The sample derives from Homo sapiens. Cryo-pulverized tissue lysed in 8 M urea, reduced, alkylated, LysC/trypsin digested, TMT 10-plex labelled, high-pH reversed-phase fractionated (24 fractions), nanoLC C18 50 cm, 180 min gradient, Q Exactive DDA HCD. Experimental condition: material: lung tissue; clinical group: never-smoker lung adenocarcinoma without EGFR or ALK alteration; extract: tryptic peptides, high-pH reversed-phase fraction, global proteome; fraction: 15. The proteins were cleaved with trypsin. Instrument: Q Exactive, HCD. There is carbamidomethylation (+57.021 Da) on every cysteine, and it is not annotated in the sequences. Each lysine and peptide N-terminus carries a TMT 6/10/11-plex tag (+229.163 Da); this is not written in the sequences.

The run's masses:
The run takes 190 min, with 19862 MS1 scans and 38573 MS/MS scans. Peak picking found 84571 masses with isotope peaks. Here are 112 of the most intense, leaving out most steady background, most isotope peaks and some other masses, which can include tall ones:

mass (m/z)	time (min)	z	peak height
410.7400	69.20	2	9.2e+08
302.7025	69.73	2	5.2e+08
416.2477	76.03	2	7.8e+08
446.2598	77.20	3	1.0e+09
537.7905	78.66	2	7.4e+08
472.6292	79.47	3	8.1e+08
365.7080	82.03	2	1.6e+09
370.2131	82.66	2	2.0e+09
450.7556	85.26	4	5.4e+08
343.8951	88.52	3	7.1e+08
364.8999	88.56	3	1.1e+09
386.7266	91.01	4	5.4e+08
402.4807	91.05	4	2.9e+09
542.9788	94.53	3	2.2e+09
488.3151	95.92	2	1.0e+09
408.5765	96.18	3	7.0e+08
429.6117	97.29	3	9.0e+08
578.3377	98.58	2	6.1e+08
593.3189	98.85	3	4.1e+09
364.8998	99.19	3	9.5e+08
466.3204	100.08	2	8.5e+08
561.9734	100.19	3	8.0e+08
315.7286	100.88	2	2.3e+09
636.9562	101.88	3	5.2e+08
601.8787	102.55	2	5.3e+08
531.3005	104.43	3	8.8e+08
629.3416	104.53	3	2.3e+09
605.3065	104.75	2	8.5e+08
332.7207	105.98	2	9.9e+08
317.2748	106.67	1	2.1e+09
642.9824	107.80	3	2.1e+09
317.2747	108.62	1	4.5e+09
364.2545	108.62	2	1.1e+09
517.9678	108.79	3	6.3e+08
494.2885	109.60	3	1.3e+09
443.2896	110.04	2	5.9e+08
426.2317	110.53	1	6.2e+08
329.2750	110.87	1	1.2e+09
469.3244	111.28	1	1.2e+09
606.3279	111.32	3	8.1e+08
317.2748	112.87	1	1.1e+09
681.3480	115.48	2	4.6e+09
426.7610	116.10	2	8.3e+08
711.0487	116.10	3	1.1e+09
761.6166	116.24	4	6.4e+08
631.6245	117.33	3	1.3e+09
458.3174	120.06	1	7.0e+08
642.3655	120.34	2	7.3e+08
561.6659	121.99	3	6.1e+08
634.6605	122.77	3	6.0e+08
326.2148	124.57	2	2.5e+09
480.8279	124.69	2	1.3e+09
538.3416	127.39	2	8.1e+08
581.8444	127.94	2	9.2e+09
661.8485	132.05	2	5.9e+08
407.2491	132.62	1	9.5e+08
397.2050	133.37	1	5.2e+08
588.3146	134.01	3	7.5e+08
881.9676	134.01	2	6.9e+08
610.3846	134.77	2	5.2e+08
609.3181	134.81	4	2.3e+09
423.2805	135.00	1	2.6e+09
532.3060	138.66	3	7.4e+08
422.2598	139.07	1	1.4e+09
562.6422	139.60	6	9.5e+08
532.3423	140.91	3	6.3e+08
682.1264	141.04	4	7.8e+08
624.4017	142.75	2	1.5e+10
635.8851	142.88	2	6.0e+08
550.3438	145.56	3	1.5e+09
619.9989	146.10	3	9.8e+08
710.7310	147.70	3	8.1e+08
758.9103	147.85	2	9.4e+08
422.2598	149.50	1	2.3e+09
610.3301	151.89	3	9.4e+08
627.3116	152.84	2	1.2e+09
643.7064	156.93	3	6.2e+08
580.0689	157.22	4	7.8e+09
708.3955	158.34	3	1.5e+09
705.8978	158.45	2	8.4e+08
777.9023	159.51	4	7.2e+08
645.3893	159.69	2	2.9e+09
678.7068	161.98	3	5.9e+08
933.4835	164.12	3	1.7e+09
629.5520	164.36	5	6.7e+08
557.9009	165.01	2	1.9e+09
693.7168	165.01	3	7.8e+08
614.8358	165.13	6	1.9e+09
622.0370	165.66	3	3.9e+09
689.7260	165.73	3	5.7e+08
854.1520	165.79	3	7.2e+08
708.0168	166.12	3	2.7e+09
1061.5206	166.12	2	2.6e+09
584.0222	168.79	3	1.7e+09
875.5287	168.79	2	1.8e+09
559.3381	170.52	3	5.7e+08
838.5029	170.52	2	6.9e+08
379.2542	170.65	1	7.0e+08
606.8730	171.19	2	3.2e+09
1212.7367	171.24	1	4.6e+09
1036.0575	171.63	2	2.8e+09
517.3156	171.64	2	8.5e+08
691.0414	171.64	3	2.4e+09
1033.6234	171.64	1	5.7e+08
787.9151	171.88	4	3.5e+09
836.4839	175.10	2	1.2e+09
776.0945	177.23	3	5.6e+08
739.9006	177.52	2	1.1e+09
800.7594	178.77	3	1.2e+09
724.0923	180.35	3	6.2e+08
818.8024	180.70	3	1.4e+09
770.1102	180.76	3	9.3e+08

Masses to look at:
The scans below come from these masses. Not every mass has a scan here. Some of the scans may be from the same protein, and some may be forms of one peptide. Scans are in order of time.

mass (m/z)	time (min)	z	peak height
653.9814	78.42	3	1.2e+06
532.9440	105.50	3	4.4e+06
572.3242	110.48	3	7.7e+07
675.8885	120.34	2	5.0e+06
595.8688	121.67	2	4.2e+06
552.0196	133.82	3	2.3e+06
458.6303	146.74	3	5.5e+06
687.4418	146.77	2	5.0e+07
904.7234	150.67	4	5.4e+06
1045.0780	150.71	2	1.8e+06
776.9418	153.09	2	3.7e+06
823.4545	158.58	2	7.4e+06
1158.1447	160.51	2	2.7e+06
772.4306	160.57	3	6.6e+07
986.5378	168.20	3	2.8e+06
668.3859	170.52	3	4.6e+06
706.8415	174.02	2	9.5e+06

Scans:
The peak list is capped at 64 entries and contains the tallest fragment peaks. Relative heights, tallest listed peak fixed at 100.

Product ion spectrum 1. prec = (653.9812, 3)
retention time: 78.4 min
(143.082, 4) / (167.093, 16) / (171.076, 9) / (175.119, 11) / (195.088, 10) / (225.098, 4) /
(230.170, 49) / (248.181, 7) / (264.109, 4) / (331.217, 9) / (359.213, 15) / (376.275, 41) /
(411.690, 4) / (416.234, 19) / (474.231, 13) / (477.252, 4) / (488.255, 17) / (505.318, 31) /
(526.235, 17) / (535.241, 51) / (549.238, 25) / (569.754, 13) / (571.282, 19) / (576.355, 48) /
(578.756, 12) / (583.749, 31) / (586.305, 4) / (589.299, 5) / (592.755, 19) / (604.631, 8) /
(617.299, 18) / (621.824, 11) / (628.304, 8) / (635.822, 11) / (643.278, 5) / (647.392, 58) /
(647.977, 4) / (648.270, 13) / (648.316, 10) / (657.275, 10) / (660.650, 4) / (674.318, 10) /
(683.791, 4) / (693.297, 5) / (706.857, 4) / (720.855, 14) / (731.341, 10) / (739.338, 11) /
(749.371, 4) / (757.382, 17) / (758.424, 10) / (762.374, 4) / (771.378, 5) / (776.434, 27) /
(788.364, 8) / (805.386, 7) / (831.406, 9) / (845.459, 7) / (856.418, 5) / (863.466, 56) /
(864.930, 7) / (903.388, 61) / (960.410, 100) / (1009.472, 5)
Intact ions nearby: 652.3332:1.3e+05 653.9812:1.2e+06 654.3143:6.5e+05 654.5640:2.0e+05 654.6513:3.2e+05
Top candidate: EEEGGGDGHSEAAEK
P(correct): 0.99
Competing matches: none close
From: TELO2-interacting protein 2 (TTI2, Q6NXR4)
Fragment assignments: 376.275 = y1, 505.318 = y2, 576.355 = y3, 647.392 = y4, 776.434 = y5, 863.466 = y6, 359.213 = b1, 488.255 = b2, 617.299 = b3, 674.318 = b4, 731.341 = b5, 788.364 = b6, 903.388 = b7, 960.410 = b8, 549.238 = b9++, 592.755 = b10++, 657.275 = b11++, 758.424 = y5-H2O, 845.459 = y6-H2O, 583.749 = b10-H2O++, 648.270 = b11-H2O++, 683.791 = b12-H2O++, 331.217 = a1, 589.299 = a3, 647.977 = parent-H2O+++, 143.082 = AA internal, 167.093 = GH-CO internal, 195.088 = GH internal, 225.098 = HS internal, 230.170 = intact tag, 648.316 = parent-H2O+++ iso1

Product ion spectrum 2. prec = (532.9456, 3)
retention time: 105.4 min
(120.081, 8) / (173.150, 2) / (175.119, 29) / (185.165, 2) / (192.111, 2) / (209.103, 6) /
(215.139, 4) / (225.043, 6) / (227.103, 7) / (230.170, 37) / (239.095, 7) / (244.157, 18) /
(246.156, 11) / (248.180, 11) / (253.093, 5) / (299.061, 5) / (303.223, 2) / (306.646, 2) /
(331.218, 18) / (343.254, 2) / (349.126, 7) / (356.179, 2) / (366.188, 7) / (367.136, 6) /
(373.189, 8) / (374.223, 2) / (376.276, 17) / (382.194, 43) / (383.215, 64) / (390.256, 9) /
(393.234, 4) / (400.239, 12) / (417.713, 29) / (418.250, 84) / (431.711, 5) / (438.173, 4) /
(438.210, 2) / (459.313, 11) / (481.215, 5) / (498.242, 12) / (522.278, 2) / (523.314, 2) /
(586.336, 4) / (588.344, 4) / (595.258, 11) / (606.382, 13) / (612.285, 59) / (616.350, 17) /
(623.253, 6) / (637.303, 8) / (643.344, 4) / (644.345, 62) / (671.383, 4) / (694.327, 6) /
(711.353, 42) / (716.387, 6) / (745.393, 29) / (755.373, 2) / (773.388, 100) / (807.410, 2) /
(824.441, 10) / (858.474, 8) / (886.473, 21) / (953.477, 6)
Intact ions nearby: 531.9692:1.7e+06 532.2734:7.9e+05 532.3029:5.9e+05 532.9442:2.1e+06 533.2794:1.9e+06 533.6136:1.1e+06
Top candidate: TSPEELVNDHAR
P(correct): 0.99
Competing matches: none close
From: Sperm protein associated with the nucleus on the X chromosome C (SPANXC, Q9NY87) (or a close relative)
Fragment assignments: 175.119 = y1, 246.156 = y2, 383.215 = y3, 192.111 = y3++, 498.242 = y4, 612.285 = y5, 306.646 = y5++, 711.353 = y6, 356.179 = y6++, 824.441 = y7, 953.477 = y8, 331.218 = b1, 418.250 = b2, 644.345 = b4, 773.388 = b5, 886.473 = b6, 366.188 = y3-NH3, 481.215 = y4-NH3, 595.258 = y5-NH3, 694.327 = y6-NH3, 807.410 = y7-NH3, 400.239 = b2-H2O, 755.373 = b5-H2O, 303.223 = a1, 390.256 = a2, 616.350 = a4, 745.393 = a5, 858.474 = a6, 209.103 = HA internal, 227.103 = PE internal, 253.093 = DH internal, 367.136 = NDH internal, 438.173 = NDHA internal, 230.170 = intact tag

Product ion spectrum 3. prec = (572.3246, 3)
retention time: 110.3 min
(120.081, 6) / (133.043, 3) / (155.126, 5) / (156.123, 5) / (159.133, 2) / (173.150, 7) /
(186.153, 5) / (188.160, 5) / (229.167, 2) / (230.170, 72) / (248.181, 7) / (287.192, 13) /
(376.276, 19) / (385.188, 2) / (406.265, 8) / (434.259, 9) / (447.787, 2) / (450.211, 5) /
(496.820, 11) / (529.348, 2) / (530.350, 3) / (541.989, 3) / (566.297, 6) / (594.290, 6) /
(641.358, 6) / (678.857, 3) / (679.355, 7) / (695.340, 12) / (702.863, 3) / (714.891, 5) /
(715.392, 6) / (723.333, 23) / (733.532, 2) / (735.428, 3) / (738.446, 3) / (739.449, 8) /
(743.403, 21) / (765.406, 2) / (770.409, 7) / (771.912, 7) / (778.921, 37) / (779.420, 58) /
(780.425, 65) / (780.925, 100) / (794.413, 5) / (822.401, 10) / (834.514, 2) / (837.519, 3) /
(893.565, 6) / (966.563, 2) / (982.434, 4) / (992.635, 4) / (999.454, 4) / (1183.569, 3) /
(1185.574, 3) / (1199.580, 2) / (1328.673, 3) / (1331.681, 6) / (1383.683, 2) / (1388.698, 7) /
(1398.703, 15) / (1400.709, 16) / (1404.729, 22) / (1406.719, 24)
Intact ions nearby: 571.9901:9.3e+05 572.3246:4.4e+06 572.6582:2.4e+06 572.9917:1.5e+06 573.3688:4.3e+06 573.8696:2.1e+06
Top candidate: GFCEVCKK
P(correct): 0.99
Competing matches: none close
From: Prosaposin (PSAP, P07602)
Fragment assignments: 376.276 = y1, 733.532 = y2, 893.565 = y3, 992.635 = y4, 496.820 = y4++, 641.358 = y6++, 714.891 = y7++, 287.192 = b1, 434.259 = b2, 594.290 = b3, 723.333 = b4, 822.401 = b5, 982.434 = b6, 406.265 = a2, 566.297 = a3, 695.340 = a4, 120.081 = immonium F, 133.043 = immonium C(cam), 230.170 = intact tag, 715.392 = y7++ iso1

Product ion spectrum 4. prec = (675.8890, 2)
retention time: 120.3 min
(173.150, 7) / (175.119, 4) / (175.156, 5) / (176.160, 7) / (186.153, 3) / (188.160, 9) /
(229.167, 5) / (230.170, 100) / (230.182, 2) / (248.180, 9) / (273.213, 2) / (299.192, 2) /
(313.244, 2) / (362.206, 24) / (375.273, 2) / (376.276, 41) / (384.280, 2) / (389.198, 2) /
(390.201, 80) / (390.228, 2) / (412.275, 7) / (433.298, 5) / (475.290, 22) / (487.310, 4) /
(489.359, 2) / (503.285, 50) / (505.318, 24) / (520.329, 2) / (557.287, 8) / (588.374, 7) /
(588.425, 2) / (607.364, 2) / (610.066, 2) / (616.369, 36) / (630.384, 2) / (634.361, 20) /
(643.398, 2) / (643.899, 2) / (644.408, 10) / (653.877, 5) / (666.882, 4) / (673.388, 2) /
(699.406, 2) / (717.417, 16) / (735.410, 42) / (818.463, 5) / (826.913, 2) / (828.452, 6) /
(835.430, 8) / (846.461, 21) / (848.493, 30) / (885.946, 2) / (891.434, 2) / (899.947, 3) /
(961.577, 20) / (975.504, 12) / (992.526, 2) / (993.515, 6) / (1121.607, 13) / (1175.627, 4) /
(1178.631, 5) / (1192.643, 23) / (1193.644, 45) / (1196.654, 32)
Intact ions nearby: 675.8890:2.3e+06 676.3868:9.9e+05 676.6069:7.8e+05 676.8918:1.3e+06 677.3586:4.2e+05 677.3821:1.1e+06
Top candidate: CIITEEK
P(correct): 0.99
Competing matches: none close
From: Vam6/Vps39-like protein (VPS39, Q96JC1)
Fragment assignments: 376.276 = y1, 505.318 = y2, 634.361 = y3, 735.410 = y4, 848.493 = y5, 961.577 = y6, 390.201 = b1, 503.285 = b2, 616.369 = b3, 717.417 = b4, 846.461 = b5, 975.504 = b6, 487.310 = y2-H2O, 699.406 = b4-H2O, 828.452 = b5-H2O, 362.206 = a1, 475.290 = a2, 588.374 = a3, 818.463 = a5, 666.882 = parent-H2O++, 230.170 = intact tag

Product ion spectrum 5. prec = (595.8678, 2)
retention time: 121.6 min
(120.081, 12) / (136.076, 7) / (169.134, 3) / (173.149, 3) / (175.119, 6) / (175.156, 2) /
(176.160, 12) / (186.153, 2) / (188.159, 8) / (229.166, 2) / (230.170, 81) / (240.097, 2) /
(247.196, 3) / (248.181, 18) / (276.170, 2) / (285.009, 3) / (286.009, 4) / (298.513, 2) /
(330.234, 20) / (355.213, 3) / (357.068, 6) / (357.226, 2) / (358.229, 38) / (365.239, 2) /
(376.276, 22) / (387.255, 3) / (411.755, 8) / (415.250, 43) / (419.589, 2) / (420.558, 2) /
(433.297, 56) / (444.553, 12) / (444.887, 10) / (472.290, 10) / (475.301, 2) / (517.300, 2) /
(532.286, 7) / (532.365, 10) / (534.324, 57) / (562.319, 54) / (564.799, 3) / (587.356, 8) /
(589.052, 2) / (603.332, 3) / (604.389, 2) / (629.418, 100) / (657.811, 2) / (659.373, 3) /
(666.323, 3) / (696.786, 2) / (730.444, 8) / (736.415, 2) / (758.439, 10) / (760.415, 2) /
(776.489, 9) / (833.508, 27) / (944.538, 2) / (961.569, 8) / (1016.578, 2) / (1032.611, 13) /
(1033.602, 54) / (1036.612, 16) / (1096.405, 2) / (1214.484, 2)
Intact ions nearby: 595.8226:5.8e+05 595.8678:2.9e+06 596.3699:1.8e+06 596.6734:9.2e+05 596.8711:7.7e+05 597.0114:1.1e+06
Top candidate: QGFPVGK
P(correct): 0.99
Competing matches: none close
From: Glutathione hydrolase 1 proenzyme (GGT1, P19440) (or a close relative)
Fragment assignments: 376.276 = y1, 433.297 = y2, 532.365 = y3, 629.418 = y4, 776.489 = y5, 833.508 = y6, 358.229 = b1, 415.250 = b2, 562.319 = b3, 659.373 = b4, 758.439 = b5, 330.234 = a1, 387.255 = a2, 534.324 = a3, 730.444 = a5, 587.356 = parent-NH3++, 120.081 = immonium F, 230.170 = intact tag

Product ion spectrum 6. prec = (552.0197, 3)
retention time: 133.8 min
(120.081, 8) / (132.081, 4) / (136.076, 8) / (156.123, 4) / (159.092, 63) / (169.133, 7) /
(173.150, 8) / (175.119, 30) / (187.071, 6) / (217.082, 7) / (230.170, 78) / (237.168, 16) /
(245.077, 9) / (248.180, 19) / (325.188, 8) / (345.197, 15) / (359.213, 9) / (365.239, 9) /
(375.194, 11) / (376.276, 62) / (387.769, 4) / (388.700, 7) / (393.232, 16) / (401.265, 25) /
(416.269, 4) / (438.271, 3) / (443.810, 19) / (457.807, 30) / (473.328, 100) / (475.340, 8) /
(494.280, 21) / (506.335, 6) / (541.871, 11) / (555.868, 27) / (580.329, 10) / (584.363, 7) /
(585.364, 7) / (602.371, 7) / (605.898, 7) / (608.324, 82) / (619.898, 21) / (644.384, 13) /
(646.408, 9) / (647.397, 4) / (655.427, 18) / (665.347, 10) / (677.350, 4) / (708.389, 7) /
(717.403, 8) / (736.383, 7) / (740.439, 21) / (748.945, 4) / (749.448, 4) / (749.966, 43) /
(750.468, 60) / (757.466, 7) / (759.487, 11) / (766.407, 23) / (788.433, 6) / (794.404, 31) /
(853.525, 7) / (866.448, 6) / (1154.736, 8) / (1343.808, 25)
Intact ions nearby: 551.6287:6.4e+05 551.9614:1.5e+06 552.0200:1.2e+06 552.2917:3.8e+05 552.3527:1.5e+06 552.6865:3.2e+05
Top candidate: DVKLPVQLQR
P(correct): 0.99
Competing matches: none close
From: Stomatin (STOM, P27105)
Fragment assignments: 175.119 = y1, 740.439 = y6, 853.525 = y7, 605.898 = y8++, 655.427 = y9++, 345.197 = b1, 401.265 = b3++, 457.807 = b4++, 506.335 = b5++, 555.868 = b6++, 619.898 = b7++, 230.170 = intact tag

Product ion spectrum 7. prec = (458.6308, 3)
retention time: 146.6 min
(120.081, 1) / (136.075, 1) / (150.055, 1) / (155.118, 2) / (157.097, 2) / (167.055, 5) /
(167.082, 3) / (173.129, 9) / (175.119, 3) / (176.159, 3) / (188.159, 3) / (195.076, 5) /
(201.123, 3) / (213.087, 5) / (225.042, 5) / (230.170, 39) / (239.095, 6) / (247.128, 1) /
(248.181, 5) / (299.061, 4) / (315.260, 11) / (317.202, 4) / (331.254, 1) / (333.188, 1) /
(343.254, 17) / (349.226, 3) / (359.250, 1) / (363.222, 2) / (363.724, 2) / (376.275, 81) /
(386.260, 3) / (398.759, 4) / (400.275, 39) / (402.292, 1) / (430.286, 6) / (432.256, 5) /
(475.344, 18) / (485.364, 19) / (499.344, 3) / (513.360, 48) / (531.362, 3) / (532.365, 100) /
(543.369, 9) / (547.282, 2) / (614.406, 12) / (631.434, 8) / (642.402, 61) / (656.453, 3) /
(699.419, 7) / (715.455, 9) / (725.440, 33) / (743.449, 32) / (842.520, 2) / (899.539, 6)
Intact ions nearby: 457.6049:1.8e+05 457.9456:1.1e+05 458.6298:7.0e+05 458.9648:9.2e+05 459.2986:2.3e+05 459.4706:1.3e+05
Top candidate: IGLETVGVK
P(correct): 0.99
Competing matches: none close
From: Thioredoxin reductase 1, cytoplasmic (TXNRD1, Q16881)
Fragment assignments: 376.275 = y1, 475.344 = y2, 532.365 = y3, 631.434 = y4, 343.254 = b1, 400.275 = b2, 513.360 = b3, 642.402 = b4, 743.449 = b5, 842.520 = b6, 899.539 = b7, 359.250 = y1-NH3, 614.406 = y4-NH3, 715.455 = y5-NH3, 725.440 = b5-H2O, 315.260 = a1, 485.364 = a3, 157.097 = VG internal, 173.129 = TV-CO internal, 201.123 = TV internal, 230.170 = intact tag

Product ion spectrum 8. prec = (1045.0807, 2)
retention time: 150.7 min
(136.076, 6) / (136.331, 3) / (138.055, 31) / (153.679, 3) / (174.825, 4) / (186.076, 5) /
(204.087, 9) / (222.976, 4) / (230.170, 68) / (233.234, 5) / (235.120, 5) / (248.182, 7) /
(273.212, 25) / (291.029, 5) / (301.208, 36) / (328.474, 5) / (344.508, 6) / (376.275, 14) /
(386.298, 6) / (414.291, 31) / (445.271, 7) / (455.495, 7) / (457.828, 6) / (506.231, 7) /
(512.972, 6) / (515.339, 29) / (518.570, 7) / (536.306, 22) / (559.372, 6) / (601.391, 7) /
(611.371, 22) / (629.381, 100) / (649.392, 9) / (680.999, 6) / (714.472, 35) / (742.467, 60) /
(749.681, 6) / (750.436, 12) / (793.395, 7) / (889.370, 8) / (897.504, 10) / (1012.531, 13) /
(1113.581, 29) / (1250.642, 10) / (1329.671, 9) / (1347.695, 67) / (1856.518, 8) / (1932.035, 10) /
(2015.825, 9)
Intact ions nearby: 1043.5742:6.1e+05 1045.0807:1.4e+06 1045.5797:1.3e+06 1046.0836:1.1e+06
Top candidate: ALTNLPHTDFTLCK
P(correct): 0.99
Competing matches: none close
From: Eukaryotic translation initiation factor 3 subunit K (EIF3K, Q9UBQ5)
Fragment assignments: 376.275 = y1, 536.306 = y2, 649.392 = y3, 750.436 = y4, 897.504 = y5, 1012.531 = y6, 1113.581 = y7, 1250.642 = y8, 1347.695 = y9, 301.208 = b1, 414.291 = b2, 515.339 = b3, 629.381 = b4, 742.467 = b5, 1329.671 = y9-H2O, 611.371 = b4-H2O, 273.212 = a1, 386.298 = a2, 601.391 = a4, 714.472 = a5, 235.120 = PH internal, 230.170 = intact tag

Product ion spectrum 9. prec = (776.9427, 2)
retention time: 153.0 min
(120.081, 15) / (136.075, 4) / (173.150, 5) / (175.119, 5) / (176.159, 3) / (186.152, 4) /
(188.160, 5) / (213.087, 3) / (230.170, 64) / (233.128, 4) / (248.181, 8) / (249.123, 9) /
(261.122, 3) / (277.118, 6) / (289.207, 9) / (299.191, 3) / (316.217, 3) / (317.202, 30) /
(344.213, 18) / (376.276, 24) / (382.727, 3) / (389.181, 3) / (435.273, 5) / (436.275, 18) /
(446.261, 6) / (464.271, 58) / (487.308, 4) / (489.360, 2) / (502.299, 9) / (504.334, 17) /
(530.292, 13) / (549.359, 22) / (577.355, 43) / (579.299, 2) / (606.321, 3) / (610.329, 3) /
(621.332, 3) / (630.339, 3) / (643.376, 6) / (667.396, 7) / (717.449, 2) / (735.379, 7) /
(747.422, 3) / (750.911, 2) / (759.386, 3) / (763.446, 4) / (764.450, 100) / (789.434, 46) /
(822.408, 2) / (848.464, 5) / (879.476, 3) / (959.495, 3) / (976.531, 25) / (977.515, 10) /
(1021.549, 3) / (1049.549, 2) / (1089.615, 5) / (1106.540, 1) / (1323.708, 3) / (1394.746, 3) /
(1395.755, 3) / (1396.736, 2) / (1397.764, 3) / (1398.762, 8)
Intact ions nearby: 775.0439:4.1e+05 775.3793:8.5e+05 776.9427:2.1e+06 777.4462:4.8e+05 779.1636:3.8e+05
Top candidate: SFLPDPYQK
P(correct): 0.99
Competing matches: none close
From: Prosaposin (PSAP, P07602)
Fragment assignments: 376.276 = y1, 504.334 = y2, 667.396 = y3, 764.450 = y4, 382.727 = y4++, 879.476 = y5, 976.531 = y6, 1089.615 = y7, 317.202 = b1, 464.271 = b2, 577.355 = b3, 789.434 = b5, 1049.549 = b7, 487.308 = y2-NH3, 747.422 = y4-NH3, 959.495 = y6-NH3, 610.329 = y8-NH3++, 446.261 = b2-H2O, 289.207 = a1, 436.275 = a2, 549.359 = a3, 1021.549 = a7, 213.087 = PD internal, 233.128 = PY-CO internal, 261.122 = PY internal, 389.181 = PYQ internal, 120.081 = immonium F, 136.075 = immonium Y, 230.170 = intact tag

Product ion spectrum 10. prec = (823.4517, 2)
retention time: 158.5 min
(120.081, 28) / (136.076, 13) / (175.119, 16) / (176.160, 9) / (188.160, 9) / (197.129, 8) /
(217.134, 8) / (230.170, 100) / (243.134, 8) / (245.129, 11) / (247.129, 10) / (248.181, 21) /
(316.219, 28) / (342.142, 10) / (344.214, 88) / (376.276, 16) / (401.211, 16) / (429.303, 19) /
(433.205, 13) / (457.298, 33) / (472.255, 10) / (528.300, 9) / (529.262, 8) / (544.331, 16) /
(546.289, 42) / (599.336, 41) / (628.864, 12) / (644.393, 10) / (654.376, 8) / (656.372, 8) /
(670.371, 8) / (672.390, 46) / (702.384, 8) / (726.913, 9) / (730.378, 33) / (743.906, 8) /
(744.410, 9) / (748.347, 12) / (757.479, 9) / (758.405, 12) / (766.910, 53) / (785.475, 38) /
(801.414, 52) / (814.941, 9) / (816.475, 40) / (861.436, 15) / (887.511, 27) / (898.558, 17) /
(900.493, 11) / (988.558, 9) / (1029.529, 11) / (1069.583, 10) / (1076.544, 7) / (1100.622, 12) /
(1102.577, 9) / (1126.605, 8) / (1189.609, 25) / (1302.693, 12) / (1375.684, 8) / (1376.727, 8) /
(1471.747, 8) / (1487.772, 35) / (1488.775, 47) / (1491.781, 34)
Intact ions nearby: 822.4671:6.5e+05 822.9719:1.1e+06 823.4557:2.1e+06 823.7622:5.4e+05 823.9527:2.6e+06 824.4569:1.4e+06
Top candidate: NLSQILSDREEI
P(correct): 0.99
Competing matches: none close
From: Stomatin (STOM, P27105)
Fragment assignments: 546.289 = y4, 748.347 = y6, 861.436 = y7, 1102.577 = y9, 1189.609 = y10, 1302.693 = y11, 344.214 = b1, 457.298 = b2, 544.331 = b3, 672.390 = b4, 785.475 = b5, 898.558 = b6, 1100.622 = b8, 628.864 = b9++, 243.134 = y2-H2O, 529.262 = y4-NH3, 654.376 = b4-H2O, 316.219 = a1, 429.303 = a2, 644.393 = a4, 757.479 = a5, 814.941 = parent-NH3++, 472.255 = LSDR internal, 230.170 = intact tag

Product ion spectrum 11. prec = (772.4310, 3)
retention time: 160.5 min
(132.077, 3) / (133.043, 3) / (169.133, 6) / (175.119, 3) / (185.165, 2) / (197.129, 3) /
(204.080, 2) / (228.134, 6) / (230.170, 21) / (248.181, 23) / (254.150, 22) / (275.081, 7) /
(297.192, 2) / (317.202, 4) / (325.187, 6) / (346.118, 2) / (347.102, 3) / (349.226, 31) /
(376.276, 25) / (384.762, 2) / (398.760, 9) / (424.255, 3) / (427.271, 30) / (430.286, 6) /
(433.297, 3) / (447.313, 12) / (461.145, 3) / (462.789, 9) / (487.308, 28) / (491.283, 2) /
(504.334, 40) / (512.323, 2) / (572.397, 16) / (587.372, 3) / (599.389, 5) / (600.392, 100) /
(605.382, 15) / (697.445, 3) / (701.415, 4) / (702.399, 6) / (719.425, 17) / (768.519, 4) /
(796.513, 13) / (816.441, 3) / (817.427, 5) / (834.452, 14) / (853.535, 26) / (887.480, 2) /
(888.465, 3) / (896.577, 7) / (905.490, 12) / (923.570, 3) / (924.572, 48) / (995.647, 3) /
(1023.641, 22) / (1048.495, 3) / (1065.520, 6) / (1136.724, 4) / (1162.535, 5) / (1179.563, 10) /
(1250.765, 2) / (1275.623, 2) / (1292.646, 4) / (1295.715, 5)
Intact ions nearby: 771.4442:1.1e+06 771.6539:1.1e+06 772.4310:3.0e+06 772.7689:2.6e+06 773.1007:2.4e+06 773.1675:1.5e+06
Top candidate: SLGLPVGAVINCADNTGAK
P(correct): 0.99
Competing matches: none close
From: Large ribosomal subunit protein uL14 (RPL23, P62829)
Fragment assignments: 376.276 = y1, 447.313 = y2, 504.334 = y3, 605.382 = y4, 719.425 = y5, 834.452 = y6, 905.490 = y7, 1065.520 = y8, 1179.563 = y9, 1292.646 = y10, 317.202 = b1, 430.286 = b2, 487.308 = b3, 600.392 = b4, 697.445 = b5, 796.513 = b6, 853.535 = b7, 924.572 = b8, 1023.641 = b9, 1136.724 = b10, 1250.765 = b11, 587.372 = y4-H2O, 701.415 = y5-H2O, 702.399 = y5-NH3, 816.441 = y6-H2O, 817.427 = y6-NH3, 887.480 = y7-H2O, 888.465 = y7-NH3, 1048.495 = y8-NH3, 1162.535 = y9-NH3, 1275.623 = y10-NH3, 572.397 = a4, 768.519 = a6, 896.577 = a8, 995.647 = a9, 169.133 = PV-CO internal, 197.129 = PV internal, 228.134 = IN internal, 254.150 = PVG internal, 275.081 = NC internal, 325.187 = PVGA internal, 346.118 = NCA internal, 347.102 = CAD internal, 424.255 = PVGAV internal, 461.145 = NCAD internal, 133.043 = immonium C(cam), 230.170 = intact tag

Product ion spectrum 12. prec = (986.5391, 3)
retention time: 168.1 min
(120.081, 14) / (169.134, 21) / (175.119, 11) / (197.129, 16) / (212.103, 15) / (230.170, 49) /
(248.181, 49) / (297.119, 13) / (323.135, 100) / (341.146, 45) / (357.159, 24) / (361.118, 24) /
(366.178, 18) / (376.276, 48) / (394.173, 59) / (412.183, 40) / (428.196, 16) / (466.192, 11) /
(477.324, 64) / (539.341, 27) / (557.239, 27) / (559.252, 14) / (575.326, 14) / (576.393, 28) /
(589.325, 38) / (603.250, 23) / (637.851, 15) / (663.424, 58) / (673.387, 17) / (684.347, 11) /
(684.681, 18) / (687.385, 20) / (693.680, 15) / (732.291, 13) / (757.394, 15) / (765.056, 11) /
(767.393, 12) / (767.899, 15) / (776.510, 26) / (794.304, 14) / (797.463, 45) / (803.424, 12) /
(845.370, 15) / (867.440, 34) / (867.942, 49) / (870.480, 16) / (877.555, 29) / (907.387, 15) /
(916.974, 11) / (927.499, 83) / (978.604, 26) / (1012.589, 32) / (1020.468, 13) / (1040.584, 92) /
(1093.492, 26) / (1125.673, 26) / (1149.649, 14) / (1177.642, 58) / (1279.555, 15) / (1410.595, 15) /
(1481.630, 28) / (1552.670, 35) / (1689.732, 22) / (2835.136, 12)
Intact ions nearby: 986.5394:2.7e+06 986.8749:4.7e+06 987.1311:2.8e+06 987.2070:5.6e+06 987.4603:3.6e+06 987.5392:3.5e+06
Top candidate: Q[Ammonia-loss]LDSTIGIHPVCAEVFTTLSVTK
P(correct): 0.70
Competing matches: none close
From: Thioredoxin reductase 1, cytoplasmic (TXNRD1, Q16881), if the peptide is right
Fragment assignments: 376.276 = y1, 477.324 = y2, 576.393 = y3, 663.424 = y4, 776.510 = y5, 877.555 = y6, 978.604 = y7, 1125.673 = y8, 757.394 = b5, 870.480 = b6, 927.499 = b7, 1040.584 = b8, 1177.642 = b9, 589.325 = b9++, 637.851 = b10++, 687.385 = b11++, 867.440 = b14++, 916.974 = b15++, 1012.589 = a8, 1149.649 = a9, 357.159 = PVC internal, 361.118 = CAE internal, 428.196 = PVCA internal, 557.239 = PVCAE internal, 120.081 = immonium F, 230.170 = intact tag, 867.942 = b14++ iso1

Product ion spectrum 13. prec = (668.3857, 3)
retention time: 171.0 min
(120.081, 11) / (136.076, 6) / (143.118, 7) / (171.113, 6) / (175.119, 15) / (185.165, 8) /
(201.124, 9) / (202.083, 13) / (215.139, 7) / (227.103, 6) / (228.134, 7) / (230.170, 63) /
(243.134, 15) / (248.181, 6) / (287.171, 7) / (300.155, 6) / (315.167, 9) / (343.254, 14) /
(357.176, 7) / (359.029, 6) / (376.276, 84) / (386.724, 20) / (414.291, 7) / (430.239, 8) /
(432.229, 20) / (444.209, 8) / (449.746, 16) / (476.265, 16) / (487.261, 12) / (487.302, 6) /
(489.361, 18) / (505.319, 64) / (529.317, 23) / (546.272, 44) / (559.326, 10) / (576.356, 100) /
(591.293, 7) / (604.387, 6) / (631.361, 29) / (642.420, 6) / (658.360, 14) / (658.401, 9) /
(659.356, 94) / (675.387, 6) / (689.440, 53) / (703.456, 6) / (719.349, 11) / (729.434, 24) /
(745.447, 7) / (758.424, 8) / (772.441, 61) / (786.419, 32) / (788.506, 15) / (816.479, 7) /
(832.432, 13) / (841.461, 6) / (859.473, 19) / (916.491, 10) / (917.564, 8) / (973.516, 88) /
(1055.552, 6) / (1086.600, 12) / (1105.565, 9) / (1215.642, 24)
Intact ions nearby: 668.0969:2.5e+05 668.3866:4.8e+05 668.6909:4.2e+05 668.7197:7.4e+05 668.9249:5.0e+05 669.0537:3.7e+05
Top candidate: SDNIISGGLEVLAEK
P(correct): 0.99
Competing matches: none close
From: Acidic leucine-rich nuclear phosphoprotein 32 family member E (ANP32E, Q9BTT0)
Fragment assignments: 376.276 = y1, 505.319 = y2, 576.356 = y3, 689.440 = y4, 788.506 = y5, 432.229 = b2, 546.272 = b3, 659.356 = b4, 772.441 = b5, 859.473 = b6, 916.491 = b7, 973.516 = b8, 1086.600 = b9, 1215.642 = b10, 559.326 = y3-NH3, 841.461 = b6-H2O, 631.361 = a4, 143.118 = GL-CO internal, 171.113 = GL internal, 201.124 = IS internal, 202.083 = SGG internal, 215.139 = LE-CO internal, 228.134 = NI internal, 243.134 = LE internal, 300.155 = GLE internal, 315.167 = ISGG internal, 357.176 = GGLE internal, 230.170 = intact tag

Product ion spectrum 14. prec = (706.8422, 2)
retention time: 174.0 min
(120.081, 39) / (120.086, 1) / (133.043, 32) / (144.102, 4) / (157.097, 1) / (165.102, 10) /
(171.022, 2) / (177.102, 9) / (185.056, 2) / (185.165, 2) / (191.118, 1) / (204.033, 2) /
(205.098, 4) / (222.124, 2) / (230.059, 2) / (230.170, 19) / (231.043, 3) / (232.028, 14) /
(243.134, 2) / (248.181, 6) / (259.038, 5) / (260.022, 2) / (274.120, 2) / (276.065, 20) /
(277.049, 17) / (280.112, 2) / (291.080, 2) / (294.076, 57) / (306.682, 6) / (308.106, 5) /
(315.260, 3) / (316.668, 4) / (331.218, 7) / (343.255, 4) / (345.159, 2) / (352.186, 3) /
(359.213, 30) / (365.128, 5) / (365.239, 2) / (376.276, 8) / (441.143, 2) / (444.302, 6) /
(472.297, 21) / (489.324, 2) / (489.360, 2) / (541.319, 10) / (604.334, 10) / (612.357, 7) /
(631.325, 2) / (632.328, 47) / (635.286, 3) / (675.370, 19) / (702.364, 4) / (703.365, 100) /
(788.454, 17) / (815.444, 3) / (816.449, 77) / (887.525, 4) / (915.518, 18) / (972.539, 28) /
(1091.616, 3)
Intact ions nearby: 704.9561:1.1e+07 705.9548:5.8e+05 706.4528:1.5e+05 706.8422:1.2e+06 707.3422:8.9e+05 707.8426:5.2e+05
Top candidate: EICALVGFCD
P(correct): 0.99
Competing matches: none close
From: Prosaposin (PSAP, P07602)
Fragment assignments: 294.076 = y2, 441.143 = y3, 359.213 = b1, 472.297 = b2, 632.328 = b3, 703.365 = b4, 816.449 = b5, 915.518 = b6, 972.539 = b7, 276.065 = y2-H2O, 331.218 = a1, 444.302 = a2, 604.334 = a3, 675.370 = a4, 788.454 = a5, 887.525 = a6, 157.097 = VG internal, 177.102 = GF-CO internal, 205.098 = GF internal, 274.120 = IC internal, 280.112 = FC-CO internal, 308.106 = FC internal, 345.159 = ICA internal, 365.128 = GFC internal, 120.081 = immonium F, 133.043 = immonium C(cam), 230.170 = intact tag

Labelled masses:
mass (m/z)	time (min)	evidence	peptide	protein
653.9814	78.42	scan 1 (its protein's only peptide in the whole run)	EEEGGGDGHSEAAEK	TTI2 (rests on one peptide)
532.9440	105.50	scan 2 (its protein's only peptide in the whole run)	TSPEELVNDHAR	SPANXC (or a close relative) (rests on one peptide)
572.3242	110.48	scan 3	GFCEVCKK	PSAP
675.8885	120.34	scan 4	CIITEEK	VPS39
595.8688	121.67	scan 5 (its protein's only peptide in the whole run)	QGFPVGK	GGT1 (or a close relative) (rests on one peptide)
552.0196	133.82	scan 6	DVKLPVQLQR	STOM
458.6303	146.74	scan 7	IGLETVGVK	TXNRD1
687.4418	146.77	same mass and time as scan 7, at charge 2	IGLETVGVK	TXNRD1
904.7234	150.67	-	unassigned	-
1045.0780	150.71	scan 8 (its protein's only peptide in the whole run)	ALTNLPHTDFTLCK	EIF3K (rests on one peptide)
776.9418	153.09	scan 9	SFLPDPYQK	PSAP
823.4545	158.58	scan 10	NLSQILSDREEI	STOM
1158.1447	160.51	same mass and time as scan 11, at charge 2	SLGLPVGAVINCADNTGAK	RPL23
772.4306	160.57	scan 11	SLGLPVGAVINCADNTGAK	RPL23
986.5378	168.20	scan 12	Q[Ammonia-loss]LDSTIGIHPVCAEVFTTLSVTK (uncertain)	TXNRD1, if the peptide is right
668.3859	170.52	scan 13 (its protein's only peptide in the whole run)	SDNIISGGLEVLAEK	ANP32E (rests on one peptide)
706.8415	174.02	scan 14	EICALVGFCD	PSAP

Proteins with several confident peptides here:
- Scans 3, 9 and 14: 3 peptides of Prosaposin (PSAP, P07602). These scans cover residues 263-272, 407-414 and 441-449 of its 524 residues.
- Scans 6 and 10: 2 peptides of Stomatin (STOM, P27105). These scans cover residues 159-170 and 196-205 of its 288 residues.